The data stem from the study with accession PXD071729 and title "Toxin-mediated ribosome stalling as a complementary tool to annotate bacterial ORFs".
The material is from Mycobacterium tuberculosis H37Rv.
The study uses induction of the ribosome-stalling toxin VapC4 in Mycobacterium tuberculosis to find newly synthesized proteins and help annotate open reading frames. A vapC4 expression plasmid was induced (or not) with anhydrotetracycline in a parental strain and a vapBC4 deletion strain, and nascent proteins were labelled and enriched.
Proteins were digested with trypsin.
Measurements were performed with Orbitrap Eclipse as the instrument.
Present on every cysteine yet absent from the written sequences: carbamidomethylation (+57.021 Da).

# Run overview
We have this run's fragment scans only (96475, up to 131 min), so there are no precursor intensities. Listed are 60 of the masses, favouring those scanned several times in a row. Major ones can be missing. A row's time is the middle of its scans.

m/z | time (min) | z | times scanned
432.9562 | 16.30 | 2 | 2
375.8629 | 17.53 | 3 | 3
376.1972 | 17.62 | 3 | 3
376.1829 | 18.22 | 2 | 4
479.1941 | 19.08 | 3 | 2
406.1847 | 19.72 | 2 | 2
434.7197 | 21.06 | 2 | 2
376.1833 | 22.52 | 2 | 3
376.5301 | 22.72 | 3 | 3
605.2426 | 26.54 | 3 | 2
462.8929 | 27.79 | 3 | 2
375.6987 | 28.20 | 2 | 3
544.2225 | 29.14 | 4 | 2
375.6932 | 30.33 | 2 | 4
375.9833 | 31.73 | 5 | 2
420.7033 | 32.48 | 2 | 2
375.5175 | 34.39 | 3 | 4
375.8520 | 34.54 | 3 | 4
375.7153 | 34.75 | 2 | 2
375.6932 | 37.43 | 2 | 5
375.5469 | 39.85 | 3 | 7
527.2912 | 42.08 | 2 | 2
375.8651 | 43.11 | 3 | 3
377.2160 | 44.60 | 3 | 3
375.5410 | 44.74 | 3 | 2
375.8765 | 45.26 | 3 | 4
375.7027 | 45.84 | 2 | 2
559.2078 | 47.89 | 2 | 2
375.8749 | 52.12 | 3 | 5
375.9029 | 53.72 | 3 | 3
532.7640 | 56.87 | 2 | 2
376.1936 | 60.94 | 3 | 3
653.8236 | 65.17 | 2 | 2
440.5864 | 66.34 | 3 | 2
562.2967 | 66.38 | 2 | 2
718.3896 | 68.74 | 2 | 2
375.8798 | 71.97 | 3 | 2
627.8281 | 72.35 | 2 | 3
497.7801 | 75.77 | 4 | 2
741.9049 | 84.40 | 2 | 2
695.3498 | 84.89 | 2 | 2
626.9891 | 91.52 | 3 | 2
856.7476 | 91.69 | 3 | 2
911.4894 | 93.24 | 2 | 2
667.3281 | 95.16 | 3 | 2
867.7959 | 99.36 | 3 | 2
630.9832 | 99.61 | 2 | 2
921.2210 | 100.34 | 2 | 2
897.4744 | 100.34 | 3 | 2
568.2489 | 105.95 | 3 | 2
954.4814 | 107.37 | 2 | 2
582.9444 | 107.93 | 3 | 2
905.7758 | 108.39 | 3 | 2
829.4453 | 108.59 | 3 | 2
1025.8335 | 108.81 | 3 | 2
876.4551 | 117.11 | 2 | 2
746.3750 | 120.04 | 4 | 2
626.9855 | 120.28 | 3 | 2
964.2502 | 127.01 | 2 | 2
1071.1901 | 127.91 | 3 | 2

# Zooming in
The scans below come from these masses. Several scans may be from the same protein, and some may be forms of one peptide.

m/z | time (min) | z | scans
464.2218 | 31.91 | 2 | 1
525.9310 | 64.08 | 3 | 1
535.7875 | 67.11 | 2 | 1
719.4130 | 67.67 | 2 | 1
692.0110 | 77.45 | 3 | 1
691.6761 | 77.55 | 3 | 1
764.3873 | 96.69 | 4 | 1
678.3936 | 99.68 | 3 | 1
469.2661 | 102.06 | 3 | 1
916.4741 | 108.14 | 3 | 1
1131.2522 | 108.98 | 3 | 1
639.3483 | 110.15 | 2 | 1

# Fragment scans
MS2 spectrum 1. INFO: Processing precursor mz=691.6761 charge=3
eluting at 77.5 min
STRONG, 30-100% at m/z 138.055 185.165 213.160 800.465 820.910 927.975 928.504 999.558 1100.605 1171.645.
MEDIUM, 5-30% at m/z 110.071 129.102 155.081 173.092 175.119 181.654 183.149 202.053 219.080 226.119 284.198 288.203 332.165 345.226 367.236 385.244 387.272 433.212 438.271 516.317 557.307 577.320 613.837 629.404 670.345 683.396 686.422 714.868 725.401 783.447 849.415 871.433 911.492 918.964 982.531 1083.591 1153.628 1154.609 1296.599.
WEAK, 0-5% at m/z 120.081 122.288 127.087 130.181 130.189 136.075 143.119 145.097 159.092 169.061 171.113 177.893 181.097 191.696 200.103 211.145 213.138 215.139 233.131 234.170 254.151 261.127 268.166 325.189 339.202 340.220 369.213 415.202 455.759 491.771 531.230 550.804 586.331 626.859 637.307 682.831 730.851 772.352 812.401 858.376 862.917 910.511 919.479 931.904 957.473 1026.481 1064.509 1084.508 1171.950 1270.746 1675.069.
Assignments: 175.119 is y1; 288.203 is y2; 345.226 is y3; 557.307 is y5; 725.401 is y7; 613.837 is y11²⁺; 714.868 is y13²⁺; 820.910 is y15²⁺; 871.433 is y16²⁺; 927.975 is y17²⁺; 219.080 is b2; 332.165 is b3; 433.212 is b4; 812.401 is y15-NH3²⁺; 862.917 is y16-NH3²⁺; 918.964 is y17-H2O²⁺; 155.081 is b2-CH4SO; 268.166 is b3-CH4SO; 369.213 is b4-CH4SO; 415.202 is b4-H2O; 670.345 is parent-CH4SO³⁺
Interpretation: AM[Oxidation]LTPDSDRITMPAPDGIR [0.99]
Likely co-fragmented peptide: LVATAQNGLEVLR, charge 2, m/z 692.40; its peaks: 213.160 is b2; 284.198 is b3; 385.244 is b4; 387.272 is y3; 516.317 is y4; 686.422 is y6; 800.465 is y7; 999.558 is y9; 1100.605 is y10; 1171.645 is y11

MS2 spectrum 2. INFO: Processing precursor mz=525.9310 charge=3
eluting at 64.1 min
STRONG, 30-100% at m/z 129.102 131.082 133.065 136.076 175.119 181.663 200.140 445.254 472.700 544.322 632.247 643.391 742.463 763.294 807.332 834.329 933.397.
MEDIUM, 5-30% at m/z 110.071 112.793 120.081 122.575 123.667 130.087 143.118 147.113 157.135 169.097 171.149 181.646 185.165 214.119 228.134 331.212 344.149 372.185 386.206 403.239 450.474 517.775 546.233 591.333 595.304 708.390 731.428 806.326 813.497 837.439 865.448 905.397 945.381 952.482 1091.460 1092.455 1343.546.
Assignments: 175.119 is y1; 331.212 is y3; 445.254 is y4; 544.322 is y5; 643.391 is y6; 742.463 is y7; 813.497 is y8; 632.247 is b5; 763.294 is b6; 834.329 is b7; 933.397 is b8; 806.326 is a7; 905.397 is a8; 214.119 is internal-VN
Interpretation: MRNDDMAVVVNGVR [0.99]

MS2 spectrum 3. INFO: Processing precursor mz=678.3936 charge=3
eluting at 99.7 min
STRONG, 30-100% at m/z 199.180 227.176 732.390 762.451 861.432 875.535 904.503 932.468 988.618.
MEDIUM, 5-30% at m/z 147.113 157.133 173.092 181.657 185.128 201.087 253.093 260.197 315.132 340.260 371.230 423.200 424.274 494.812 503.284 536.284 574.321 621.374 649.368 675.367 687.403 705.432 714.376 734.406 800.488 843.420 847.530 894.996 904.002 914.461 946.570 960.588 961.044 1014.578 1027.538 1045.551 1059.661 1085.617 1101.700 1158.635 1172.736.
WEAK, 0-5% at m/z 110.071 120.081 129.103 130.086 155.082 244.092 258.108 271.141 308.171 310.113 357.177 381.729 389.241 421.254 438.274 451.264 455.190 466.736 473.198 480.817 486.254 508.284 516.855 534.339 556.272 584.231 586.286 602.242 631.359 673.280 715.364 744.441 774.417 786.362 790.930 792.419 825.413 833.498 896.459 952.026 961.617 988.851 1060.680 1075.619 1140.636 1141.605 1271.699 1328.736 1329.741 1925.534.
Assignments: 147.113 is y1; 260.197 is y2; 389.241 is y3; 503.284 is y4; 574.321 is y5; 675.367 is y6; 732.390 is y7; 861.432 is y8; 932.468 is y9; 466.736 is y9²⁺; 1045.551 is y10; 1158.635 is y11; 1328.736 is y13; 904.002 is y17²⁺; 227.176 is b2; 340.260 is b3; 705.432 is b6; 762.451 is b7; 381.729 is b7²⁺; 875.535 is b8; 438.274 is b8²⁺; 988.618 is b9; 494.812 is b9²⁺; 1101.700 is b10; 1172.736 is b11; 129.103 is y1-H2O; 130.086 is y1-NH3; 371.230 is y3-H2O; 486.254 is y4-NH3; 714.376 is y7-H2O; 715.364 is y7-NH3; 843.420 is y8-H2O; 914.461 is y9-H2O; 1027.538 is y10-H2O; 1140.636 is y11-H2O; 1141.605 is y11-NH3; 894.996 is y17-H2O²⁺; 952.026 is y18-NH3²⁺; 744.441 is b7-H2O; 199.180 is a2; 155.082 is internal-TA-H2O; 157.133 is internal-IA-CO; 173.092 is internal-TA; 185.128 is internal-IA; 201.087 is internal-AE; 244.092 is internal-NE; 253.093 is internal-DH; 258.108 is internal-AEG; 308.171 is internal-HGI; 310.113 is internal-DHG; 315.132 is internal-ANE; 357.177 is internal-NEL; 421.254 is internal-HGII; 423.200 is internal-IDHG; 110.071 is imm. H; 904.503 is y17²⁺ iso1; 1329.741 is y13 iso1
Interpretation: IILIDHGIIIAEGTANELK [0.99]

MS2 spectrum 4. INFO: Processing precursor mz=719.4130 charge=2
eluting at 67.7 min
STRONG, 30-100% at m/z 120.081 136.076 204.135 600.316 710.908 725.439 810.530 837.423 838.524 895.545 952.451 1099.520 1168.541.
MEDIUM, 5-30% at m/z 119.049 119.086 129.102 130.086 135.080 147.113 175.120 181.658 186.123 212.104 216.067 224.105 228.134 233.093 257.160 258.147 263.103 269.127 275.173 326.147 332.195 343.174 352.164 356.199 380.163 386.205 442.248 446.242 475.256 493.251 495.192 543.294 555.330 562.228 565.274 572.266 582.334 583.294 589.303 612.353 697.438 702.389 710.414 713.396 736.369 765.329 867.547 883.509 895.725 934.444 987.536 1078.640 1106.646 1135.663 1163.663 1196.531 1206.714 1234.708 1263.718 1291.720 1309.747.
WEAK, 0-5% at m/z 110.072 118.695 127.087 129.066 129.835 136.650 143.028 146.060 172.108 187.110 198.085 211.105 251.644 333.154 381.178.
Assignments: 147.113 is y1; 204.135 is y2; 275.173 is y3; 332.195 is y4; 446.242 is y5; 543.294 is y6; 600.316 is y7; 713.396 is y8; 883.509 is y10; 343.174 is b3; 442.248 is b4; 555.330 is b5; 612.353 is b6; 725.439 is b7; 838.524 is b8; 895.545 is b9; 1106.646 is b11; 1163.663 is b12; 582.334 is b12²⁺; 1234.708 is b13; 1291.720 is b14; 129.102 is y1-H2O; 130.086 is y1-NH3; 187.110 is y2-NH3; 258.147 is y3-NH3; 583.294 is y7-NH3; 1078.640 is y12-NH3; 1206.714 is y13-H2O; 1263.718 is y14-H2O; 326.147 is b3-NH3; 697.438 is a7; 810.530 is a8; 867.547 is a9; 1135.663 is a12; 710.414 is parent-H2O²⁺; 710.908 is parent-NH3²⁺; 129.066 is internal-GA; 212.104 is internal-PN; 269.127 is internal-GPN
Interpretation: RGEVIGLLGPNGAGK [0.99]

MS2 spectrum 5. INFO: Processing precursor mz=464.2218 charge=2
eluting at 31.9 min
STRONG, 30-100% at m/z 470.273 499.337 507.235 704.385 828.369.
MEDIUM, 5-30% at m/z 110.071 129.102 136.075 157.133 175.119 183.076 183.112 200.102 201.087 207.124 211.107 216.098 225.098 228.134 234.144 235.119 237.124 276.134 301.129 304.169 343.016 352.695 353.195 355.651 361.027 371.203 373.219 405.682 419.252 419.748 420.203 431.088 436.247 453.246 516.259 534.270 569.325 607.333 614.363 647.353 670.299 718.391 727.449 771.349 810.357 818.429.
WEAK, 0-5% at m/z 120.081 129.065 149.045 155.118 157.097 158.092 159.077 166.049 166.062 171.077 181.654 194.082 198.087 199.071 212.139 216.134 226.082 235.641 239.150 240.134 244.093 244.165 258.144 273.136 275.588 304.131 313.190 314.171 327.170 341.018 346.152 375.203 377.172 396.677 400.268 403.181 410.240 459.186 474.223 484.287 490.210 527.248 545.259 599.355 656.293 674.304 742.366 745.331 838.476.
Assignments: 175.119 is y1; 420.203 is y4; 507.235 is y5; 670.299 is y6; 771.349 is y7; 828.369 is y8; 157.097 is b2; 258.144 is b3; 158.092 is y1-NH3; 346.152 is y3-NH3; 403.181 is y4-NH3; 490.210 is y5-NH3; 377.172 is y7-H2O²⁺; 810.357 is y8-H2O; 405.682 is y8-H2O²⁺; 240.134 is b3-H2O; 129.102 is a2; 136.075 is imm. Y
Interpretation: VGTYSGGMR [0.99]
Likely co-fragmented peptide: LNTNENPHPPTR, charge 3, m/z 463.90; its peaks: 228.134 is b2; 373.219 is y3; 470.273 is y4; 607.333 is y5; 704.385 is y6; 818.429 is y7

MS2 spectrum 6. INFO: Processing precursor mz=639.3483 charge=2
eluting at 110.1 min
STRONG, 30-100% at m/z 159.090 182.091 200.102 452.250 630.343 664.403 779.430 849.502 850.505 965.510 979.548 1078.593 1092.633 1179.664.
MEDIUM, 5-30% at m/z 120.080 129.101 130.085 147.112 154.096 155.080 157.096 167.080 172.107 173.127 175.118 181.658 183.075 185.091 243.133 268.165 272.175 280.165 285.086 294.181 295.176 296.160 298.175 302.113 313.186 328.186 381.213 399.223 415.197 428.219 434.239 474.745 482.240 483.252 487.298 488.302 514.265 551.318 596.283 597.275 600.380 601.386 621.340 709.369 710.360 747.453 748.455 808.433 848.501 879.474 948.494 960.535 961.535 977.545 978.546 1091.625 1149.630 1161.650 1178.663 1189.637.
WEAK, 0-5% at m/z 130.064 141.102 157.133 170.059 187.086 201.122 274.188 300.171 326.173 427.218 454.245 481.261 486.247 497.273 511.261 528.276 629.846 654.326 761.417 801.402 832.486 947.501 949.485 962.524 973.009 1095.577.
Assignments: 147.112 is y1; 294.181 is y2; 381.213 is y3; 452.250 is y4; 551.318 is y5; 664.403 is y6; 779.430 is y7; 965.510 is y8; 1078.593 is y9; 1149.630 is y10; 200.102 is b2; 313.186 is b3; 129.101 is y1-H2O; 130.085 is y1-NH3; 434.239 is y4-H2O; 761.417 is y7-H2O; 947.501 is y8-H2O; 474.745 is y8-NH3²⁺; 182.091 is b2-H2O; 183.075 is b2-NH3; 295.176 is b3-H2O; 296.160 is b3-NH3; 482.240 is b4-NH3; 596.283 is b5-H2O; 709.369 is b6-H2O; 808.433 is b7-H2O; 879.474 is b8-H2O; 172.107 is a2; 630.343 is parent-H2O²⁺; 272.175 is internal-IW-CO; 300.171 is internal-IW; 302.113 is internal-WD; 328.186 is internal-DLV; 399.223 is internal-DLVA; 415.197 is internal-IWD; 514.265 is internal-WDLV; 120.080 is imm. F; 159.090 is imm. W
Interpretation: QAIWDLVASFK [0.99]

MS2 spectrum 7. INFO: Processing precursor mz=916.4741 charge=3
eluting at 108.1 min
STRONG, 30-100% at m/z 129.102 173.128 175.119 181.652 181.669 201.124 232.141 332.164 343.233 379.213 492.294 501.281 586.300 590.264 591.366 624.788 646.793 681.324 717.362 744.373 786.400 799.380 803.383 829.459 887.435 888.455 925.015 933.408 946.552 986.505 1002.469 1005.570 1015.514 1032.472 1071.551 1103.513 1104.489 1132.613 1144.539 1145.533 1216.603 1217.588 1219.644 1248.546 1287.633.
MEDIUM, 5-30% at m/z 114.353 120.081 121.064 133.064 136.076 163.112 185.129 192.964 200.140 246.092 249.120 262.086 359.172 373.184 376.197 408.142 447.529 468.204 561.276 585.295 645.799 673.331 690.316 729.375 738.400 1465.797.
Assignments: 175.119 is y1; 232.141 is y2; 379.213 is y3; 492.294 is y4; 591.366 is y5; 946.552 is y8; 1132.613 is y10; 1219.644 is y11; 201.124 is b2; 332.164 is b3; 717.362 is b7; 1071.551 is y20-NH3²⁺; 173.128 is a2; 120.081 is imm. F
Interpretation: SIMVTGQQVAVDDALSGEQNLVLFGR [0.90]
Likely co-fragmented peptide: NMITGAAQM[Oxidation]DGAILVVAATDGPMPQTR, charge 3, m/z 915.79; its peaks: 246.092 is b2; 501.281 is y4; 729.375 is y6; 786.400 is y7; 1002.469 is y9; 1144.539 is y11

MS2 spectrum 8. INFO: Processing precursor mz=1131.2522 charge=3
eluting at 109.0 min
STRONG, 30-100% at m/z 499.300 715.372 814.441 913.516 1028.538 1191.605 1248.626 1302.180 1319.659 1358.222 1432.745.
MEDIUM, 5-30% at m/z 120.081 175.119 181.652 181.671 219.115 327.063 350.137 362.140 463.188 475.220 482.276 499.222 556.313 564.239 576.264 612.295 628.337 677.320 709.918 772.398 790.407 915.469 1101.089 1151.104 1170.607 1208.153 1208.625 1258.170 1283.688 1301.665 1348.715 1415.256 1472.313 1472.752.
Assignments: 175.119 is y1; 499.300 is y5; 628.337 is y6; 715.372 is y7; 814.441 is y8; 913.516 is y9; 1028.538 is y10; 1191.605 is y11; 1248.626 is y12; 1319.659 is y13; 1432.745 is y14; 1151.104 is y23²⁺; 1258.170 is y25²⁺; 1301.665 is y26²⁺; 1358.222 is y27²⁺; 350.137 is b3; 564.239 is b5; 677.320 is b6; 790.407 is b7; 1348.715 is b12; 1101.089 is b22²⁺; 482.276 is y5-NH3; 772.398 is b7-H2O; 915.469 is b18-NH3²⁺; 362.140 is internal-M[Oxidation]VD; 463.188 is internal-TM[Oxidation]VD; 475.220 is internal-M[Oxidation]VDI
Interpretation: TTM[Oxidation]VDILSTLTRPDAGSAIIAGYDVVSEPAGVR [0.99]

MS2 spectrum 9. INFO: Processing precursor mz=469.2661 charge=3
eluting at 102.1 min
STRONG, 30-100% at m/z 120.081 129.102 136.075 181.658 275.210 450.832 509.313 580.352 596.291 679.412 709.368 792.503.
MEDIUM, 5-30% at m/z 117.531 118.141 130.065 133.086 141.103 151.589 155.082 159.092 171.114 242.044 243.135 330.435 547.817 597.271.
Compared with scan 6, the neutral mass is about 128.09 Da heavier. Shifted by that mass: that scan's y1 to 275.210 (y2 here), y3 to 509.313 (y4 here), y4 to 580.352 (y5 here), y5 to 679.412 (y6 here), y6 to 792.503 (y7 here).
Assignments: 275.210 is y2; 509.313 is y4; 580.352 is y5; 679.412 is y6; 792.503 is y7; 129.102 is y1-H2O; 596.291 is b5-H2O; 597.271 is b5-NH3; 709.368 is b6-H2O; 171.114 is internal-VA; 120.081 is imm. F; 159.092 is imm. W
Interpretation: QAIWDLVASFKK [0.90]

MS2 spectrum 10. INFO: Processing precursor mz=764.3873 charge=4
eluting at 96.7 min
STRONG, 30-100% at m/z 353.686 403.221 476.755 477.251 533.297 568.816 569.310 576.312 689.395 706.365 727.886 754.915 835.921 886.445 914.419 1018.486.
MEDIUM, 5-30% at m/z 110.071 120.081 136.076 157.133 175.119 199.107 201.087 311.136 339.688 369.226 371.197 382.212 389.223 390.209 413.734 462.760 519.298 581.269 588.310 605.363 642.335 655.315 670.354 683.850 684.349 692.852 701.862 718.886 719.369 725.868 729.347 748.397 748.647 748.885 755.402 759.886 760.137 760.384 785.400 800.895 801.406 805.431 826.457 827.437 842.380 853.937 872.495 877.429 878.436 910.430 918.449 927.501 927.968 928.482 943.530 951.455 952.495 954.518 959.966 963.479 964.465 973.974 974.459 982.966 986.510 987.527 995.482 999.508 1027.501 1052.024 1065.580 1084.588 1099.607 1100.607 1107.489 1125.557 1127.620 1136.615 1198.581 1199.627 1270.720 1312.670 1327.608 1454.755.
Assignments: 175.119 is y1; 390.209 is y4; 576.312 is y6; 689.395 is y7; 826.457 is y8; 413.734 is y8²⁺; 927.501 is y9; 1127.620 is y11; 1454.755 is y14; 727.886 is y14²⁺; 785.400 is y15²⁺; 835.921 is y16²⁺; 886.445 is y17²⁺; 959.966 is y18²⁺; 995.482 is y19²⁺; 1052.024 is y20²⁺; 1125.557 is y21²⁺; 569.310 is b5; 706.365 is b6; 353.686 is b6²⁺; 805.431 is b7; 403.221 is b7²⁺; 952.495 is b8; 476.755 is b8²⁺; 1065.580 is b9; 533.297 is b9²⁺; 1136.615 is b10; 568.816 is b10²⁺; 642.335 is b11²⁺; 692.852 is b12²⁺; 800.895 is b14²⁺; 964.465 is b17²⁺; 670.354 is y13-H2O²⁺; 718.886 is y14-H2O²⁺; 719.369 is y14-NH3²⁺; 927.968 is y18-CH4SO²⁺; 951.455 is y18-NH3²⁺; 963.479 is y19-CH4SO²⁺; 683.850 is b12-H2O²⁺; 684.349 is b12-NH3²⁺; 759.886 is parent-H2O⁴⁺; 760.137 is parent-NH3⁴⁺; 199.107 is internal-PT; 110.071 is imm. H; 120.081 is imm. F; 760.384 is parent-NH3⁴⁺ iso1
Interpretation: RPSLDHVFLAM[Oxidation]TTDPTESLTHLVSGSAR [0.99]

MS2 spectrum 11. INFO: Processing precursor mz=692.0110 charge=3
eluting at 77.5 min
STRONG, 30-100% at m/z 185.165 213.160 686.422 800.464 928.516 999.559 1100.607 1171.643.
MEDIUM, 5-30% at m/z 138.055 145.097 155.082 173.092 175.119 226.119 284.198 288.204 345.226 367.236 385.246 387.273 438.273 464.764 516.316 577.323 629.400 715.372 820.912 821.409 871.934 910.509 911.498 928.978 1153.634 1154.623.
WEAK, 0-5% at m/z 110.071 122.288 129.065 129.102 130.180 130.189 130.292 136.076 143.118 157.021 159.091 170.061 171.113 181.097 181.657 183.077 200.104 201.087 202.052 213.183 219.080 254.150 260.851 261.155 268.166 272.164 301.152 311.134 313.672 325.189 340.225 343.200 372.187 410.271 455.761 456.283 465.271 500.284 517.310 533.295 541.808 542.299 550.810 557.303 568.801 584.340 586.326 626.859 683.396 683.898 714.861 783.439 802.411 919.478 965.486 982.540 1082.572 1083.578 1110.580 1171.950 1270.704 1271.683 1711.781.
Assignments: 175.119 is y1; 288.204 is y2; 345.226 is y3; 557.303 is y5; 820.912 is y15²⁺; 219.080 is b2; 155.082 is b2-CH4SO; 268.166 is b3-CH4SO; 1711.781 is b16-NH3; 821.409 is y15²⁺ iso1
Interpretation: AM[Oxidation]LTPDSDRITMPAPDGIR with an M+1 precursor [0.35]

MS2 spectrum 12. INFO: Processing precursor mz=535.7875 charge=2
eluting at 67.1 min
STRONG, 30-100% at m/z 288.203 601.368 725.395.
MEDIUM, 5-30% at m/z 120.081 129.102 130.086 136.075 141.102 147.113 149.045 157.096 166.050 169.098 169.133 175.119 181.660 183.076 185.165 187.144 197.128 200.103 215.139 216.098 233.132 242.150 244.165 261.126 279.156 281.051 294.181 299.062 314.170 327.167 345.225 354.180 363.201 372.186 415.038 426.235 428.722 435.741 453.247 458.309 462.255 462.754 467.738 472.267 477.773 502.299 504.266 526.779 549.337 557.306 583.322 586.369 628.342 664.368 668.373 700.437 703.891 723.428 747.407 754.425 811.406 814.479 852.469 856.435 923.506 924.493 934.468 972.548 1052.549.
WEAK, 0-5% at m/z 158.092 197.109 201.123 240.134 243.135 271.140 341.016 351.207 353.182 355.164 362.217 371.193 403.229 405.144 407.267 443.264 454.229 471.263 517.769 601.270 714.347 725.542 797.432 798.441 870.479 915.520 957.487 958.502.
Relative to scan 1, the neutral mass is about 1002.45 Da lighter. Recurring here: scan 1's y1, y2, y3, y5 and y7.
Assignments: 175.119 is y1; 288.203 is y2; 345.225 is y3; 557.306 is y5; 279.156 is y5²⁺; 628.342 is y6; 725.395 is y7; 363.201 is y7²⁺; 856.435 is y8; 428.722 is y8²⁺; 957.487 is y9; 215.139 is b2; 158.092 is y1-NH3; 197.128 is b2-H2O; 187.144 is a2; 526.779 is parent-H2O²⁺
Interpretation: ITMPAPDGIR [0.99]
Likely co-fragmented peptide: AQAGLLEAEHQAIVR, charge 3, m/z 535.96; its peaks: 200.103 is b2; 271.140 is b3; 458.309 is y4; 586.369 is y5; 723.428 is y6; 852.469 is y7; 923.506 is y8; 1052.549 is y9

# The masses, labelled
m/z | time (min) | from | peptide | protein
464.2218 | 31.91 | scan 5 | VGTYSGGMR | drrA
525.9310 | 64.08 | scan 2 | MRNDDMAVVVNGVR | drrA
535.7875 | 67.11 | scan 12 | ITMPAPDGIR | drrA
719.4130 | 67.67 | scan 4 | RGEVIGLLGPNGAGK | drrA
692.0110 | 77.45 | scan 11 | AM[Oxidation]LTPDSDRITMPAPDGIR with an M+1 precursor (only a guess) | drrA, if the peptide is right
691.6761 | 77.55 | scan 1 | AM[Oxidation]LTPDSDRITMPAPDGIR | drrA
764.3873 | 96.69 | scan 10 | RPSLDHVFLAM[Oxidation]TTDPTESLTHLVSGSAR | drrA
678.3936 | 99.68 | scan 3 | IILIDHGIIIAEGTANELK | drrA
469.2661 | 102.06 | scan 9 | QAIWDLVASFKK | drrA
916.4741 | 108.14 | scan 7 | SIMVTGQQVAVDDALSGEQNLVLFGR | drrA
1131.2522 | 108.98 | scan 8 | TTM[Oxidation]VDILSTLTRPDAGSAIIAGYDVVSEPAGVR | drrA
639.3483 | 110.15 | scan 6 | QAIWDLVASFK | drrA

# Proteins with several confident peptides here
- Scans 1, 2, 3, 4, 5, 6, 7, 8, 9, 10 and 12: 11 peptides of Doxorubicin resistance ATP-binding protein DrrA (drrA, P9WQL9). These scans cover residues 1-14, 34-81, 83-108, 138-146, 177-188, 210-228, 263-281 and 304-331 of its 331 residues. Scan 11 may belong here too.